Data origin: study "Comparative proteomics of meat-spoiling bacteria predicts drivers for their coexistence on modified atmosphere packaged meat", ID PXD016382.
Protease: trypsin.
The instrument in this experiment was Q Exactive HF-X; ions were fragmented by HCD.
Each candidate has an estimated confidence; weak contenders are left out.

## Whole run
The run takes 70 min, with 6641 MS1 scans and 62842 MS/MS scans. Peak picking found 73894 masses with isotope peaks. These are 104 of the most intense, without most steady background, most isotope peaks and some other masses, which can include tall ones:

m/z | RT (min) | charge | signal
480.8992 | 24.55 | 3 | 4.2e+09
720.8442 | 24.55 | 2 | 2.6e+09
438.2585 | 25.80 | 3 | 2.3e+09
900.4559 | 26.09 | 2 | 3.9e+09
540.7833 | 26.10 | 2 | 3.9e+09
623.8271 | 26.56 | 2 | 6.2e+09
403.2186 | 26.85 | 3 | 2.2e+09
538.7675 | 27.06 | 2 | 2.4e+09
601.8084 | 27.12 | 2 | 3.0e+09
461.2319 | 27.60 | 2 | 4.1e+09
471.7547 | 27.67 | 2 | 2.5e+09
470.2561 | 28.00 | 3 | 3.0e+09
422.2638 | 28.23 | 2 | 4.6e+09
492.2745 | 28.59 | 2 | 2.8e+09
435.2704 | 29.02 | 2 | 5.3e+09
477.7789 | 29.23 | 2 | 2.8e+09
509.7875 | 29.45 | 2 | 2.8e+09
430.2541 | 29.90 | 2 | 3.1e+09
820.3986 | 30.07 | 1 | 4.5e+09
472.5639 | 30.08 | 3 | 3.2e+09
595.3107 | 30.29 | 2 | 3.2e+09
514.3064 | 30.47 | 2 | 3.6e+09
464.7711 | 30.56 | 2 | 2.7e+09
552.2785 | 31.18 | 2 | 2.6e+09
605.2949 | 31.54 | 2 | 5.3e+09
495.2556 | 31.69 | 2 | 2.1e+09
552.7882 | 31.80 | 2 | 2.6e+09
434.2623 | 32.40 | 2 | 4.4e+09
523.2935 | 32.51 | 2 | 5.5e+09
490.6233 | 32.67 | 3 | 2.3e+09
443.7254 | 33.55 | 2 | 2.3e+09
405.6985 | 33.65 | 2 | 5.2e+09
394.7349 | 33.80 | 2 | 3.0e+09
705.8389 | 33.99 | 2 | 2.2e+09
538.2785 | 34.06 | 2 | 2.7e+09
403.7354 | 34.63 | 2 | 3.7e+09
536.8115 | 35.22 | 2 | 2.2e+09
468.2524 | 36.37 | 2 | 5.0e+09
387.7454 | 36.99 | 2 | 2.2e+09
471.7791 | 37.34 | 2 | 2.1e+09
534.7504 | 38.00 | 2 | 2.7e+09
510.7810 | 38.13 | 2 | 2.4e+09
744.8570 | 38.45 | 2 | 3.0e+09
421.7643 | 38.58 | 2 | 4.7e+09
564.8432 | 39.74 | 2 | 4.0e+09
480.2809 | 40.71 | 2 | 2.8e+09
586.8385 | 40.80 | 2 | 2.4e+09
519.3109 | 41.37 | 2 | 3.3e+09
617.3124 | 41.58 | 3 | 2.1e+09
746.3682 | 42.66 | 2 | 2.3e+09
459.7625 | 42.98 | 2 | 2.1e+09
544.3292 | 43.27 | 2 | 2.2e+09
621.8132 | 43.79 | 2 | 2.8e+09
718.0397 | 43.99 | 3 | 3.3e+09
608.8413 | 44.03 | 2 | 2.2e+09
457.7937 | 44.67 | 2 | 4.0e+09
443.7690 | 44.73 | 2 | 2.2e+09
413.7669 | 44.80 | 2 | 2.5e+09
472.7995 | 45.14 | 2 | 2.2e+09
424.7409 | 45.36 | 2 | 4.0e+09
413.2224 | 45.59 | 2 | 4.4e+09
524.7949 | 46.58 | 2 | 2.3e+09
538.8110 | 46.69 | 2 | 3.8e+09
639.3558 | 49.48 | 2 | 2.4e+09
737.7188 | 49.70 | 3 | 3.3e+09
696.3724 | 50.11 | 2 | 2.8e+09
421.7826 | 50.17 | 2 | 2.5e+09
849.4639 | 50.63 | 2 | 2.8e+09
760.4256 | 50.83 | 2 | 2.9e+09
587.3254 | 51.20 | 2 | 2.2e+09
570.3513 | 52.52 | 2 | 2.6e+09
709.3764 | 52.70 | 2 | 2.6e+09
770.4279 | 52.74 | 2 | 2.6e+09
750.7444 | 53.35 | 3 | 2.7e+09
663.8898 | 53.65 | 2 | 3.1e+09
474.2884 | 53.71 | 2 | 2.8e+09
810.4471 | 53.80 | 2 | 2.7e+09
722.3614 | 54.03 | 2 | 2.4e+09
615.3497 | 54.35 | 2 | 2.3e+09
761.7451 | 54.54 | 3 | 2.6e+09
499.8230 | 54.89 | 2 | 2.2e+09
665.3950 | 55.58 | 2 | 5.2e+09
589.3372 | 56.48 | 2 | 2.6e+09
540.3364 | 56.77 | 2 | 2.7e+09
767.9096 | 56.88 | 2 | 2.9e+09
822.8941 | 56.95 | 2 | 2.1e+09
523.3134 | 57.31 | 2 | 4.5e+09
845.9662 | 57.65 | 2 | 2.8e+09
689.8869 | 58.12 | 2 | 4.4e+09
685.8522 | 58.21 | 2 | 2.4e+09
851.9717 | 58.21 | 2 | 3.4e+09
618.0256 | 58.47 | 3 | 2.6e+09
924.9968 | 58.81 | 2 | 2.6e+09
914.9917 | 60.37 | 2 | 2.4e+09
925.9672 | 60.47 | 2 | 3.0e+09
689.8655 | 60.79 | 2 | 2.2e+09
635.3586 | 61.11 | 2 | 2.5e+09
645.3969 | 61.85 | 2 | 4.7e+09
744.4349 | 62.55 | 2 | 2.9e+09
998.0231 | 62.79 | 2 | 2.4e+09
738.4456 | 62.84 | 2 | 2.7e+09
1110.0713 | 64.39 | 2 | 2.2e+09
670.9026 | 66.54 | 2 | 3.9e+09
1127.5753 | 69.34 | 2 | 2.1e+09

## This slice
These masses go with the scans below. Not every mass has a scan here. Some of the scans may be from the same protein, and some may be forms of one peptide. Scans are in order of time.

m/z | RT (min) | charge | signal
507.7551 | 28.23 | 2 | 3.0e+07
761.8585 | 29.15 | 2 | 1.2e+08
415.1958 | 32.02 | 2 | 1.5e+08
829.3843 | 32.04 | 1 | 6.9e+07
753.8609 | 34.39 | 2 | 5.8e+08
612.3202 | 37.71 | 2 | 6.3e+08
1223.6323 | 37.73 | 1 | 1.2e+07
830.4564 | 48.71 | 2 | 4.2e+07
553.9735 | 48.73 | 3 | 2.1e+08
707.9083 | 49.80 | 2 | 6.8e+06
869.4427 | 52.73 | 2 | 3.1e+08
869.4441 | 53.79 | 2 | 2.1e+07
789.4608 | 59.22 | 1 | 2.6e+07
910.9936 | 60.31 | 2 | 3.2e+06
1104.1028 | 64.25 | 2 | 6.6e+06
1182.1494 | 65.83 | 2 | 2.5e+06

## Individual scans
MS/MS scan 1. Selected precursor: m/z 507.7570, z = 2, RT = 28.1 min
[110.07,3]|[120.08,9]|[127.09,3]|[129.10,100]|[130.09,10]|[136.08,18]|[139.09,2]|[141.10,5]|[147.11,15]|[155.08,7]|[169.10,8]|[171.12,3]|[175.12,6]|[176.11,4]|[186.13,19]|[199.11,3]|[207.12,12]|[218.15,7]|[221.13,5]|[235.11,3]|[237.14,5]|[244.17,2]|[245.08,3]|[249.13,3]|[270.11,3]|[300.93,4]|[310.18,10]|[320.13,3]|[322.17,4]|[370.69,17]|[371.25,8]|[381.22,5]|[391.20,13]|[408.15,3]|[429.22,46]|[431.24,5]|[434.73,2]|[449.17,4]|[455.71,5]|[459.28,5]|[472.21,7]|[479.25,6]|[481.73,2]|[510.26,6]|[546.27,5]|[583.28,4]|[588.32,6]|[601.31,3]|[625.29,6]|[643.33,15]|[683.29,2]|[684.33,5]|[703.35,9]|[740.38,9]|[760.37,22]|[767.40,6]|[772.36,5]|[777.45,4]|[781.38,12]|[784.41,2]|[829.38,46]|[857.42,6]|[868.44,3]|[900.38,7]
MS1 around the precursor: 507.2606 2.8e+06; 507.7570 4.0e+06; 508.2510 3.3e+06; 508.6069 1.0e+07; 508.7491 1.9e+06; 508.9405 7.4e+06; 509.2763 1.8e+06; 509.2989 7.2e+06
Assignment: GKGFDEYAK
Reliability: almost certain
Could also be: none found
Source protein: D-ribose ABC transporter substrate-binding protein (RAK27_09695, A0AAW9K6B9)
Peak annotations: 129.10 y1-18, 829.38 y7, 186.13 b2, 136.08 imm(Y), 147.11 y1, 130.09 y1-17, 120.08 imm(F), 169.10 b2-17, 218.15 y2, 510.26 y4, 625.29 y5, 479.25 y8^2, 381.22 y3, 772.36 y6, 449.17 int(GFDE), 408.15 int(DEY), 320.13 int(GFD)

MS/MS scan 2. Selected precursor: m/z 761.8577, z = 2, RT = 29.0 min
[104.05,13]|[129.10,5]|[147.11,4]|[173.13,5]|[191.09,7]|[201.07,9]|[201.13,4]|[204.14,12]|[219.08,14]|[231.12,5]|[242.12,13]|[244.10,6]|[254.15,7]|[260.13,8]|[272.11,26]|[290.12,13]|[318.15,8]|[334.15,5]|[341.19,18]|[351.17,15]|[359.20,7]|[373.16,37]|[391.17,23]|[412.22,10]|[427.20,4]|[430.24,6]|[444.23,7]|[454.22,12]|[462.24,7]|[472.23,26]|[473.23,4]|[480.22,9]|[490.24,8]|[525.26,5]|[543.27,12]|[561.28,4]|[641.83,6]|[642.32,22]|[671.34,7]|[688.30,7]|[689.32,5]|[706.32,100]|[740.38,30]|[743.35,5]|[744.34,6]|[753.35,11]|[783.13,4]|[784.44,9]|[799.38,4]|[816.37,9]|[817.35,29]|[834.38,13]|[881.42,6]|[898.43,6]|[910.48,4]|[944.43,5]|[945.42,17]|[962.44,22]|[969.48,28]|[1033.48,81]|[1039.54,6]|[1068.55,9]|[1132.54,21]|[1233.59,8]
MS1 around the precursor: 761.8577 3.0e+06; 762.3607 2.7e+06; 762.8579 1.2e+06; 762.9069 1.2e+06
Assignment: MSATVAQQPEEM[Oxidation]GK
Reliability: almost certain
Could also be: none found
Source protein: D-ribose ABC transporter substrate-binding protein (RAK27_09695, A0AAW9K6B9)
Peak annotations: 706.32 y6, 1033.48 y9, 373.16 b4-18, 817.35 y7-17, 969.48 y9-64, 272.11 b3-18, 472.23 b5-18, 391.17 b4, 642.32 y6-64, 962.44 y8, 1132.54 y10, 945.42 y8-17, 351.17 y3, 219.08 b2, 104.05 imm(M), 290.12 b3, 242.12 int(SAT-18), 834.38 y7, 543.27 b6-18, 204.14 y2, 753.35 precursor-17^2, 816.37 y7-18, 480.22 y4, 201.07 b2-18, 1233.59 y11, 490.24 b5, 260.13 int(SAT), 359.20 int(SATV), 671.34 b7-18, 462.24 a5, 688.30 y6-18, 191.09 a2, 898.43 y8-64, 129.10 y1-18, 173.13 int(TV-28), 334.15 y3-17, 944.43 y8-18, 147.11 y1, 201.13 int(TV), 799.38 b8-18, 561.28 b6

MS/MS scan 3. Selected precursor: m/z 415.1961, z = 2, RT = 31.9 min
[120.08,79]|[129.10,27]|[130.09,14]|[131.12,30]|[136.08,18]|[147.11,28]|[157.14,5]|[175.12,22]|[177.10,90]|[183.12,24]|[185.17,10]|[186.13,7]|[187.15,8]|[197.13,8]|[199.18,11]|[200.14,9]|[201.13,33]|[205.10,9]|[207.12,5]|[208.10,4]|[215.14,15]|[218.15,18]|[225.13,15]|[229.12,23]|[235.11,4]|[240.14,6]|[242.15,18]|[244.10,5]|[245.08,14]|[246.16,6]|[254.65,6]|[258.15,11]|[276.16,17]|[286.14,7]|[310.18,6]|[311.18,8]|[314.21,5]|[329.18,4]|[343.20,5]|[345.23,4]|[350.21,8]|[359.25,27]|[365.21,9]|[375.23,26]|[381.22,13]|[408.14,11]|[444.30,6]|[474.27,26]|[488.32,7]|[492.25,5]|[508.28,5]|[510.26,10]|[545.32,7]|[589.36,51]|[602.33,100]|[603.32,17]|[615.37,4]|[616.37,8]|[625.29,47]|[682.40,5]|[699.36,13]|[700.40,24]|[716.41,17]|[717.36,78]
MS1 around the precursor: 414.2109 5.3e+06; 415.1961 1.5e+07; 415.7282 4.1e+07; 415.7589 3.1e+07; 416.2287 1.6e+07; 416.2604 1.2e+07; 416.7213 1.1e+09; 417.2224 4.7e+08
Compared with scan 1, the neutral mass is about 185.12 Da lighter. The peaks in common include scan 1's y1, y2, y3, y4 and y5.
Assignment: GFDEYAK
Reliability: almost certain
Could also be: none found
Source protein: D-ribose ABC transporter substrate-binding protein (RAK27_09695, A0AAW9K6B9)
Peak annotations: 177.10 a2, 120.08 imm(F), 625.29 y5, 201.13 y2-17, 147.11 y1, 129.10 y1-18, 218.15 y2, 136.08 imm(Y), 130.09 y1-17, 381.22 y3, 408.14 int(DEY), 510.26 y4, 200.14 y2-18, 205.10 b2, 492.25 y4-18

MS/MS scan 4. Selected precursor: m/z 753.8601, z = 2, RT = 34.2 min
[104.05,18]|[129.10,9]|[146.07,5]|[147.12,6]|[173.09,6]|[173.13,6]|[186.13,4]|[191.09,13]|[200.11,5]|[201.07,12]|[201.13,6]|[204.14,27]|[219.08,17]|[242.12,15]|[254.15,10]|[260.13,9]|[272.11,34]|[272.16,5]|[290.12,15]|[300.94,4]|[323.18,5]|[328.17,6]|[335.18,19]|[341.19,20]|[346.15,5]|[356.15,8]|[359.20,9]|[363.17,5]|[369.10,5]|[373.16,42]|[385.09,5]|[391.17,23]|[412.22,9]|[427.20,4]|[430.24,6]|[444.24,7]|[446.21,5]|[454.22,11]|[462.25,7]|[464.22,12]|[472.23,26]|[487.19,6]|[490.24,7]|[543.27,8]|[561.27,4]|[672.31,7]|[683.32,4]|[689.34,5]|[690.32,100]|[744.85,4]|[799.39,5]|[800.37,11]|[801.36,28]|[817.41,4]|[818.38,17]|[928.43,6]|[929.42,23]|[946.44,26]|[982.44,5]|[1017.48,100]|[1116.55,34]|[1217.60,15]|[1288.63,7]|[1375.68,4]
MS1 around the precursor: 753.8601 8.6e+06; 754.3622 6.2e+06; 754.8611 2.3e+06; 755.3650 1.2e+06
Compared with scan 2, this peptide measures about 16.00 Da lighter. The peaks in common include scan 2's b2, b3, b4, b5, b6, y1 and y2. Moved by the same mass: that scan's y3 to 335.18, y4 to 464.22, y6 to 690.32, y7 to 818.38, y8 to 946.44.
Assignment: MSATVAQQPEEMGK
Reliability: almost certain
Could also be: none found
Source protein: D-ribose ABC transporter substrate-binding protein (RAK27_09695, A0AAW9K6B9)
Peak annotations: 690.32 y6, 1017.48 y9, 373.16 b4-18, 1116.55 y10, 272.11 b3-18, 801.36 y7-17, 204.14 y2, 946.44 y8, 472.23 b5-18, 929.42 y8-17, 391.17 b4, 335.18 y3, 104.05 imm(M), 219.08 b2, 818.38 y7, 1217.60 y11, 290.12 b3, 242.12 int(SAT-18), 191.09 a2, 201.07 b2-18, 464.22 y4, 800.37 b8-17, 260.13 int(SAT), 129.10 y1-18, 359.20 int(SATV), 543.27 b6-18, 356.15 int(PEE), 672.31 b7-17, 490.24 b5, 928.43 y8-18, 173.13 int(TV-28), 328.17 int(AQQ), 147.12 y1, 201.13 int(TV), 487.19 int(PEEM), 173.09 int(AT), 689.34 b7, 446.21 y4-18, 799.39 b8-18, 363.17 a4, 200.11 int(AQ), 817.41 b8, 1375.68 y13, 561.27 b6, 744.85 precursor-18^2, 186.13 y2-18

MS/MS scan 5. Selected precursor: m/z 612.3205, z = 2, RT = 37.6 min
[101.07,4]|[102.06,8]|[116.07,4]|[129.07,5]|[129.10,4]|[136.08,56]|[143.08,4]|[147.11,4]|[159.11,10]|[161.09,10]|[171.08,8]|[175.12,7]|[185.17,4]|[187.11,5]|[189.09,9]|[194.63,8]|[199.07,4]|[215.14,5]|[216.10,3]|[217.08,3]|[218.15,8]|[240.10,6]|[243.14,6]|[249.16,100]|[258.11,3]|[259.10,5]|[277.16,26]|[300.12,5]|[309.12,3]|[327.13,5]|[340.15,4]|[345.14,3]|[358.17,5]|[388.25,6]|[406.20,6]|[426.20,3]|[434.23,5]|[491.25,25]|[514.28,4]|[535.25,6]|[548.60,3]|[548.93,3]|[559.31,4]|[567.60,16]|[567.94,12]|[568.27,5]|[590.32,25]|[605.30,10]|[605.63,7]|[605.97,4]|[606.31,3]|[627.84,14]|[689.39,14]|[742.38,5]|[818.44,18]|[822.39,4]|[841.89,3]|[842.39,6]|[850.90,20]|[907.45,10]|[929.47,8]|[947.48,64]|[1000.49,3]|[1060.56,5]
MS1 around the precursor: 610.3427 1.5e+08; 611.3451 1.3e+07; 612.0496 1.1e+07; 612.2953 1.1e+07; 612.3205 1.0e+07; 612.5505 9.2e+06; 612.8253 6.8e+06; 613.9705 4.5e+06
Assignment: YIEEVVGSEAK
Reliability: almost certain
Could also be: none found
Source protein: D-ribose ABC transporter substrate-binding protein (RAK27_09695, A0AAW9K6B9)
Peak annotations: 249.16 a2, 947.48 y9, 136.08 imm(Y), 277.16 b2, 491.25 y5, 590.32 y6, 818.44 y8, 689.39 y7, 189.09 int(SE-28), 929.47 y9-18, 218.15 y2, 102.06 imm(E), 535.25 b4, 243.14 int(IE), 406.20 b3, 1060.56 y10, 215.14 int(IE-28), 259.10 int(EE), 358.17 int(EEV), 434.23 y4, 129.10 y1-18, 147.11 y1, 199.07 int(SE-18), 340.15 int(EEV-18), 345.14 int(GSEA), 217.08 int(SE)

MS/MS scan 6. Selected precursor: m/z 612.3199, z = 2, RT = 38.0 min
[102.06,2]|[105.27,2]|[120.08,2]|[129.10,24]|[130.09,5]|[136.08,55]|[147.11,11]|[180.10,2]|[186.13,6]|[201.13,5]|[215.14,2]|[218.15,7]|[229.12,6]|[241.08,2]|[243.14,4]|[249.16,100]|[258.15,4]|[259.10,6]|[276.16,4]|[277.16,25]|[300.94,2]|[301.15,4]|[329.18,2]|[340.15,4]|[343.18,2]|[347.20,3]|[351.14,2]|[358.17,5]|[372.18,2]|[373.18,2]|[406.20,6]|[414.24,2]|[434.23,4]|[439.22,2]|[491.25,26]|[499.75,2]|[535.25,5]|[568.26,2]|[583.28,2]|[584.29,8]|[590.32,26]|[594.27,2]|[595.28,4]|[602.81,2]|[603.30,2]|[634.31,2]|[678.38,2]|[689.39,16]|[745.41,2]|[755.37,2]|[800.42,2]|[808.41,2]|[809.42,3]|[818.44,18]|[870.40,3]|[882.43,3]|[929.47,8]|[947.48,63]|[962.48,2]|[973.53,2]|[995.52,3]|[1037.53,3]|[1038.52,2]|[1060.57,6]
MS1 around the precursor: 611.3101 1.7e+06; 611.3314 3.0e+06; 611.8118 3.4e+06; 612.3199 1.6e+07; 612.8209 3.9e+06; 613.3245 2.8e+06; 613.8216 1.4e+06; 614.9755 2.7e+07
The same precursor as scan 5 and at about the same time. Shared peaks include that scan's y2, y4, y5, y6, y7, y8, y9 and y10.
Assignment: YIEEVVGSEAK
Reliability: almost certain
Could also be: none found
Source protein: D-ribose ABC transporter substrate-binding protein (RAK27_09695, A0AAW9K6B9)
Peak annotations: 249.16 a2, 947.48 y9, 136.08 imm(Y), 590.32 y6, 491.25 y5, 277.16 b2, 129.10 y1-18, 818.44 y8, 689.39 y7, 147.11 y1, 929.47 y9-18, 218.15 y2, 1060.57 y10, 229.12 int(EV), 406.20 b3, 259.10 int(EE), 358.17 int(EEV), 201.13 y2-17, 130.09 y1-17, 535.25 b4, 434.23 y4, 243.14 int(IE), 340.15 int(EEV-18), 347.20 y3, 372.18 int(IEE), 102.06 imm(E), 215.14 int(IE-28), 800.42 y8-18, 241.08 int(EE-18), 329.18 y3-18, 373.18 int(VGSE), 634.31 b5

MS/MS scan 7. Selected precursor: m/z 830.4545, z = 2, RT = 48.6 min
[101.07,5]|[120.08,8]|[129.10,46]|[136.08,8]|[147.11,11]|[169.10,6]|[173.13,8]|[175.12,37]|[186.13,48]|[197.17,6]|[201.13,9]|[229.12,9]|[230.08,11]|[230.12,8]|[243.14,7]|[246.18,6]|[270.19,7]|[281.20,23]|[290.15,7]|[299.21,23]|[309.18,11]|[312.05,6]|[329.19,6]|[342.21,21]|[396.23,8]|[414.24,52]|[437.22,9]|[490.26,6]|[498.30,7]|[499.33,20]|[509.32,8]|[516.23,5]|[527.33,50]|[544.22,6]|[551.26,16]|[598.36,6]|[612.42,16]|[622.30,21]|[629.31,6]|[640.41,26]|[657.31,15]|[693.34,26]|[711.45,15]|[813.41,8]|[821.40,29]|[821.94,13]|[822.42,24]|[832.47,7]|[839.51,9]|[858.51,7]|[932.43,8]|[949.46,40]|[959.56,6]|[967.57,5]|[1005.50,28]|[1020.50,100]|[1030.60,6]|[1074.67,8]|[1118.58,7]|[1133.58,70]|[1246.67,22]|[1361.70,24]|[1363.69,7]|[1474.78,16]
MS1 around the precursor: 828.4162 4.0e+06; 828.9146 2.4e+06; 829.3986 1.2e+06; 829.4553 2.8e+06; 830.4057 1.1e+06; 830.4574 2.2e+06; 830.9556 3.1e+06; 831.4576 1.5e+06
Assignment: GKLDIIAQQAANFDR
Reliability: almost certain
Could also be: none found
Source protein: D-ribose ABC transporter substrate-binding protein (RAK27_09695, A0AAW9K6B9)
Peak annotations: 1020.50 y9, 1133.58 y10, 414.24 b4, 527.33 b5, 186.13 b2, 949.46 y8, 175.12 y1, 821.40 y7, 640.41 b6, 693.34 y6, 1361.70 y12, 281.20 b3-18, 299.21 b3, 1246.67 y11, 622.30 y5, 342.21 int(LDI), 499.33 a5, 612.42 a6, 1474.78 y13, 551.26 y4, 711.45 b7, 821.94 precursor-17^2, 839.51 b8, 201.13 int(LD-28), 229.12 int(LD), 437.22 y3, 120.08 imm(F), 396.23 b4-18, 509.32 b5-18, 932.43 y8-17, 290.15 y2, 169.10 b2-17, 967.57 b9, 101.07 imm(Q)

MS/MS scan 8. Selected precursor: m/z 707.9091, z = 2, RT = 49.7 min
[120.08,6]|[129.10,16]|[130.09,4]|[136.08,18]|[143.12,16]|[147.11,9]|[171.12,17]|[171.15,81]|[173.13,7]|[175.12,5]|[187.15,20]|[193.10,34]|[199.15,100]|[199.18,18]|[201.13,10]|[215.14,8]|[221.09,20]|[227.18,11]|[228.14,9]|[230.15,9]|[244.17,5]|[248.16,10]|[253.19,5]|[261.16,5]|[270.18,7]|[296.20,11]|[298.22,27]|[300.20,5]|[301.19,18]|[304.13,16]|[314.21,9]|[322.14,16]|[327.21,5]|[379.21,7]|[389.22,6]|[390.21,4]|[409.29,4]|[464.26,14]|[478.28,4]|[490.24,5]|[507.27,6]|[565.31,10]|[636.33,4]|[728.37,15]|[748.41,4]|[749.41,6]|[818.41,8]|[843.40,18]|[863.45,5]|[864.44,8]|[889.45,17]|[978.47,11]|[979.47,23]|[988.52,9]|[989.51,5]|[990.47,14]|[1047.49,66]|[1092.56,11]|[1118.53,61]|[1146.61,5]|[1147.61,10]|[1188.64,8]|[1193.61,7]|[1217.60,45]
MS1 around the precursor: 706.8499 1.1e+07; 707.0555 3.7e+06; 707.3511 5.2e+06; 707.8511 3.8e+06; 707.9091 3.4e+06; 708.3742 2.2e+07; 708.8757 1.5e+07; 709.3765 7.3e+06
Assignment: LLSLVASNNIEGGK
Reliability: highly likely
Could also be: none found
Source protein: D-ribose ABC transporter substrate-binding protein (RAK27_09695, A0AAW9K6B9)
Peak annotations: 199.18 a2, 889.45 y9, 129.10 y1-18, 296.20 b3-18, 227.18 b2, 988.52 y10, 147.11 y1, 314.21 b3, 1188.64 y12, 818.41 y8, 261.16 y3, 390.21 y4, 130.09 y1-17, 409.29 b4-18
Probably mixed in: VVVAGFDYTYGPK, charge 2, m/z 708.38; its peaks: 199.15 b2, 244.17 y2, 298.22 b3, 301.19 y3, 464.26 y4, 565.31 y5, 728.37 y6, 843.40 y7, 990.47 y8, 1047.49 y9, 1118.53 y10, 1217.60 y11

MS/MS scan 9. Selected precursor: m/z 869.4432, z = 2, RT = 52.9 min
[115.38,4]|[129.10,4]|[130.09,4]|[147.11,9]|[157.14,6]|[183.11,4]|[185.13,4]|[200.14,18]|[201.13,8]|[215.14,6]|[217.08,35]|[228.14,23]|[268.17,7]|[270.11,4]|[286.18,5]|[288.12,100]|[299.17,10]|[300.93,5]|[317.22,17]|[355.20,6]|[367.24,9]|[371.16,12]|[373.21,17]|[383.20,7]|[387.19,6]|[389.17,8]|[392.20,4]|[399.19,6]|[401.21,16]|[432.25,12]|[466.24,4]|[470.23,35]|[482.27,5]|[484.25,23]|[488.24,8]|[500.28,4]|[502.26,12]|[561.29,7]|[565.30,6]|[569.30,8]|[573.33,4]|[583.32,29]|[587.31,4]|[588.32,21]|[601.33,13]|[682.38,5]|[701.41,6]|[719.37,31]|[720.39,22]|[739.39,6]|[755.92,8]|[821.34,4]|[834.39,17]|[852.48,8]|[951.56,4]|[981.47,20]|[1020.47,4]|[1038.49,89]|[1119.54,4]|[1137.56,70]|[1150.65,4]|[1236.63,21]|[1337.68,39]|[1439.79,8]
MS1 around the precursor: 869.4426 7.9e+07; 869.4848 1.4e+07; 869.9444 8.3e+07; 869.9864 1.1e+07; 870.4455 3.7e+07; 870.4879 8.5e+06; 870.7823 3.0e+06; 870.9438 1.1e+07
Assignment: TDAITVVGFDGTEDGLK
Reliability: almost certain
Could also be: none found
Source protein: D-ribose ABC transporter substrate-binding protein (RAK27_09695, A0AAW9K6B9)
Peak annotations: 288.12 b3, 1038.49 y10, 1137.56 y11, 1337.68 y13, 217.08 b2, 719.37 y7, 583.32 b6-18, 484.25 b5-18, 1236.63 y12, 981.47 y9, 317.22 y3, 373.21 a4, 834.39 y8, 401.21 b4, 601.33 b6, 502.26 b5, 432.25 y4, 147.11 y1, 201.13 int(TV), 383.20 b4-18, 268.17 int(AIT-18), 561.29 y5, 157.14 int(AI-28), 215.14 int(IT), 286.18 int(AIT), 682.38 b7-18, 1020.47 y10-18, 183.11 int(TV-18), 1119.54 y11-18, 130.09 y1-17, 129.10 y1-18, 573.33 a6, 185.13 int(AI), 270.11 b3-18

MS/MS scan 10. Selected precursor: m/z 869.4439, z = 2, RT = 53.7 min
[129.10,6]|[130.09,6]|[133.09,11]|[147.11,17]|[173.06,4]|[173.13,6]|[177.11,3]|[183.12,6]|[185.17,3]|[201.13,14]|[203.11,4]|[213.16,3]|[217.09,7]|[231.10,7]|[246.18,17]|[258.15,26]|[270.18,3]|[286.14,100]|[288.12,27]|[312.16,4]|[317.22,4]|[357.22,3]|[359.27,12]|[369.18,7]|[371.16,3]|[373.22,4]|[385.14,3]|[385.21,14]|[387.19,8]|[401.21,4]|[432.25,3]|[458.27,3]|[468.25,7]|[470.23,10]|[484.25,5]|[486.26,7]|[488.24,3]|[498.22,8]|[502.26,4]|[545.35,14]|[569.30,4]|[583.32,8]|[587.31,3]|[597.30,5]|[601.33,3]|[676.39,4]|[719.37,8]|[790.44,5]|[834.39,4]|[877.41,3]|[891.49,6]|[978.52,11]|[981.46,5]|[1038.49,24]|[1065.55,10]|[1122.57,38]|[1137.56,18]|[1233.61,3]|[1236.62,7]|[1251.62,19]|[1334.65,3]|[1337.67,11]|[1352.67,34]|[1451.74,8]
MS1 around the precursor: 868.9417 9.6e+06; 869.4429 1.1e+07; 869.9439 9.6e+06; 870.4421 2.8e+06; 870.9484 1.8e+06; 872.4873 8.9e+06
Same precursor as scan 9. Recurring here: scan 9's y4, y7, y8, y9, y10, y11, y12 and y13.
Assignment: TDAITVVGFDGTEDGLK
Reliability: almost certain
Could also be: none found
Source protein: D-ribose ABC transporter substrate-binding protein (RAK27_09695, A0AAW9K6B9)
Peak annotations: 288.12 b3, 1038.49 y10, 1137.56 y11, 147.11 y1, 1337.67 y13, 719.37 y7, 583.32 b6-18, 217.09 b2, 1236.62 y12, 130.09 y1-17, 129.10 y1-18, 484.25 b5-18, 981.46 y9, 401.21 b4, 317.22 y3, 502.26 b5, 834.39 y8, 357.22 int(TVVG), 432.25 y4, 601.33 b6
Probably mixed in: DGIVTEGSSTNMWIVK, charge 2, m/z 868.93; its peaks: 173.06 b2, 246.18 y2, 286.14 b3, 359.27 y3, 385.21 b4, 486.26 b5, 545.35 y4, 676.39 y5, 891.49 y7, 978.52 y8, 1065.55 y9, 1122.57 y10, 1251.62 y11, 1352.67 y12, 1451.74 y13

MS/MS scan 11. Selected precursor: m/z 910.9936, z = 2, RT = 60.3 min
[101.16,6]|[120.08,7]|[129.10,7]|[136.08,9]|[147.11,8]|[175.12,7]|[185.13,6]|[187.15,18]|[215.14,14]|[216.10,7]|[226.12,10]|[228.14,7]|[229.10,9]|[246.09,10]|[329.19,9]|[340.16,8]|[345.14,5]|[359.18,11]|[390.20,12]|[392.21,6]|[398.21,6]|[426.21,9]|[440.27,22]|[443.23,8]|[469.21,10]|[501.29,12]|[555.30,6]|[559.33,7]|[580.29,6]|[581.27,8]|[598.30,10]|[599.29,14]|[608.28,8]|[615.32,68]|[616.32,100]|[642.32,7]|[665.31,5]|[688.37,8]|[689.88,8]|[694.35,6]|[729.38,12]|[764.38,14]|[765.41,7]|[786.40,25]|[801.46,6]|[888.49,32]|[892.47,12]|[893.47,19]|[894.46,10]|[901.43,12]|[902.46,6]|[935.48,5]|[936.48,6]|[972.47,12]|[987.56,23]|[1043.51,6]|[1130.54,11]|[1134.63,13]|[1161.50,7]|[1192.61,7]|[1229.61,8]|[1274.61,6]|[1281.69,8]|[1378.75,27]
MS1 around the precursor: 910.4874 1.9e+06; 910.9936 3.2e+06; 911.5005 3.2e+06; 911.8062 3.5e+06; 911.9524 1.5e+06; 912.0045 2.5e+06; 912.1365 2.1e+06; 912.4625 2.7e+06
Assignment: TLNNPFFVSLENGIQK
Reliability: almost certain
Could also be: none found
Source protein: D-ribose ABC transporter substrate-binding protein (RAK27_09695, A0AAW9K6B9)
Peak annotations: 888.49 y8, 1378.75 y12, 987.56 y9, 187.15 a2, 215.14 b2, 1134.63 y10, 359.18 int(NPF), 329.19 b3, 426.21 b4-17, 443.23 b4, 688.37 y6, 689.88 y12^2, 147.11 y1, 120.08 imm(F), 129.10 y1-18, 801.46 y7, 392.21 int(PFF)

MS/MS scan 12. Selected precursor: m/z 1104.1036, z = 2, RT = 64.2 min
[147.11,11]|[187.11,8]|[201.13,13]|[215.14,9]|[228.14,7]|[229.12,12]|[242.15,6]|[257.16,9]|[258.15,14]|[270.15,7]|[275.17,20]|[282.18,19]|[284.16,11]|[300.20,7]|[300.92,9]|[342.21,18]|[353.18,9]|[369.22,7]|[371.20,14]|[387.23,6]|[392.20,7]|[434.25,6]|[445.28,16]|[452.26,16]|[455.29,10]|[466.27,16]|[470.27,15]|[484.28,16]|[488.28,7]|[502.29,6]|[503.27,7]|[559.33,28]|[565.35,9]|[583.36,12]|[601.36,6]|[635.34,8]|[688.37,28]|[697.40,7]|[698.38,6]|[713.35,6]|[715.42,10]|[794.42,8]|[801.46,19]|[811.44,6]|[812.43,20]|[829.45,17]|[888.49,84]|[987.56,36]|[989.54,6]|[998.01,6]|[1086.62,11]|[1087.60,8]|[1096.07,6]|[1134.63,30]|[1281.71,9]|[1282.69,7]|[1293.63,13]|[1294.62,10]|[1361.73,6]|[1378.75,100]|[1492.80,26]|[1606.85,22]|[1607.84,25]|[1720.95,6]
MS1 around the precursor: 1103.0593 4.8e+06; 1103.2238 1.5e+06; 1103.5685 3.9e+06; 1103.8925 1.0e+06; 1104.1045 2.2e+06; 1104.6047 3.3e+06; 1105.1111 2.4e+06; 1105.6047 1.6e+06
Compared with scan 11, this peptide measures about 386.22 Da heavier. Shared peaks include that scan's y1, y6, y7, y8, y9, y10 and y12. Shifted by that mass: scan 11's b2 to 601.36 (b6 here), b3 to 715.42 (b7 here), b4 to 829.45 (b8 here).
Assignment: VSLSTLNNPFFVSLENGIQK
Reliability: almost certain
Could also be: none found
Source protein: D-ribose ABC transporter substrate-binding protein (RAK27_09695, A0AAW9K6B9)
Peak annotations: 1378.75 y12, 888.49 y8, 987.56 y9, 1134.63 y10, 688.37 y6, 559.33 y5, 1492.80 y13, 1607.84 y14 M+1, 1606.85 y14, 275.17 y2, 812.43 b8-17, 282.18 b3-18, 801.46 y7, 829.45 b8, 445.28 y4, 470.27 b5-18, 258.15 y2-17, 201.13 int(SL), 583.36 b6-18, 147.11 y1, 715.42 b7, 257.16 y2-18, 1281.71 y11, 215.14 int(TL), 187.11 b2, 300.20 b3, 369.22 b4-18, 697.40 b7-18, 228.14 int(LN), 392.20 int(PFF), 488.28 b5, 1361.73 y12-17, 242.15 int(IQ), 811.44 b8-18, 387.23 b4, 601.36 b6, 698.38 b7-17

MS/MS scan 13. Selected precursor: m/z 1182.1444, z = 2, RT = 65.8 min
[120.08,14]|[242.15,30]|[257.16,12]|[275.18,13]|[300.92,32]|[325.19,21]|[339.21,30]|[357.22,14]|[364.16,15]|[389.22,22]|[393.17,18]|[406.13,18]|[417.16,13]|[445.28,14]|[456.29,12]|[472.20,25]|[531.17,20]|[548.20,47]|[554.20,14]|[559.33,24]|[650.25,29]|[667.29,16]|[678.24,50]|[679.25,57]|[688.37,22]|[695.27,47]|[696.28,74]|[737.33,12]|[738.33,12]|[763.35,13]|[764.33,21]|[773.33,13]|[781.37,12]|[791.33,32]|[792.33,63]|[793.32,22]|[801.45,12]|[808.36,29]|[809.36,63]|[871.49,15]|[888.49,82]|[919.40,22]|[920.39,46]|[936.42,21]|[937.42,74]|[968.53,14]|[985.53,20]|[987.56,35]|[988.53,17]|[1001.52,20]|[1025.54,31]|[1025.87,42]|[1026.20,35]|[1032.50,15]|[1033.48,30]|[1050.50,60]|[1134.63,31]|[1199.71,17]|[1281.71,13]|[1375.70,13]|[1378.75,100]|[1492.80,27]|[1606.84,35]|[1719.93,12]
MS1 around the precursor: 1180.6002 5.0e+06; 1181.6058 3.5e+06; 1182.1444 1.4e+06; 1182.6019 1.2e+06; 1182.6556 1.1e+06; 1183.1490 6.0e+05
Relative to scan 12, this peptide measures about 156.08 Da heavier. The peaks in common include that scan's y7, y8, y9, y10, y11, y12, y13 and y14. Shifted by that mass: scan 12's b3 to 456.29 (b5 here), b7 to 871.49 (b9 here), b8 to 985.53 (b10 here).
Assignment: VGVSLSTLNNPFFVSLENGIQK
Reliability: almost certain
Could also be: none found
Source protein: D-ribose ABC transporter substrate-binding protein (RAK27_09695, A0AAW9K6B9)
Peak annotations: 1378.75 y12, 888.49 y8, 1606.84 y14, 987.56 y9, 1134.63 y10, 1492.80 y13, 559.33 y5, 688.37 y6, 325.19 b4-18, 985.53 b10, 871.49 b9, 445.28 y4, 120.08 imm(F), 968.53 b10-17, 1281.71 y11, 275.18 y2, 257.16 y2-18, 1719.93 y15, 456.29 b5, 801.45 y7

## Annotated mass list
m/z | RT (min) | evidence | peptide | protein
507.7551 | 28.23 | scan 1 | GKGFDEYAK | D-ribose ABC transporter substrate-binding protein (A0AAW9K6B9)
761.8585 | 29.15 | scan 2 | MSATVAQQPEEM[Oxidation]GK | D-ribose ABC transporter substrate-binding protein (A0AAW9K6B9)
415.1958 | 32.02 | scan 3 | GFDEYAK | D-ribose ABC transporter substrate-binding protein (A0AAW9K6B9)
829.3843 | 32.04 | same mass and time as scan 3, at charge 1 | GFDEYAK | D-ribose ABC transporter substrate-binding protein (A0AAW9K6B9)
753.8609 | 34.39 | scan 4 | MSATVAQQPEEMGK | D-ribose ABC transporter substrate-binding protein (A0AAW9K6B9)
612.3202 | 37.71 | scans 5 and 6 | YIEEVVGSEAK | D-ribose ABC transporter substrate-binding protein (A0AAW9K6B9)
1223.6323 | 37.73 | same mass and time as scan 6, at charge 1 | YIEEVVGSEAK | D-ribose ABC transporter substrate-binding protein (A0AAW9K6B9)
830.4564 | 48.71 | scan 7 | GKLDIIAQQAANFDR | D-ribose ABC transporter substrate-binding protein (A0AAW9K6B9)
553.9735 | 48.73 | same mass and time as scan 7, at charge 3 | GKLDIIAQQAANFDR | D-ribose ABC transporter substrate-binding protein (A0AAW9K6B9)
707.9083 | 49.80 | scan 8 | LLSLVASNNIEGGK | D-ribose ABC transporter substrate-binding protein (A0AAW9K6B9)
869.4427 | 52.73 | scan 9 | TDAITVVGFDGTEDGLK | D-ribose ABC transporter substrate-binding protein (A0AAW9K6B9)
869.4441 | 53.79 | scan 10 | TDAITVVGFDGTEDGLK | D-ribose ABC transporter substrate-binding protein (A0AAW9K6B9)
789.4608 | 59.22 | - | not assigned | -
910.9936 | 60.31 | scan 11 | TLNNPFFVSLENGIQK | D-ribose ABC transporter substrate-binding protein (A0AAW9K6B9)
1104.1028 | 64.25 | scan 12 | VSLSTLNNPFFVSLENGIQK | D-ribose ABC transporter substrate-binding protein (A0AAW9K6B9)
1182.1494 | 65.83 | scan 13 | VGVSLSTLNNPFFVSLENGIQK | D-ribose ABC transporter substrate-binding protein (A0AAW9K6B9)

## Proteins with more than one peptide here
- Scans 1, 2, 3, 4, 5, 6, 7, 8, 9, 10, 11, 12 and 13: 10 peptides of D-ribose ABC transporter substrate-binding protein (RAK27_09695, A0AAW9K6B9). These scans cover residues 29-50, 122-135, 140-150, 167-190, 231-247 and 254-267 of its 295 residues.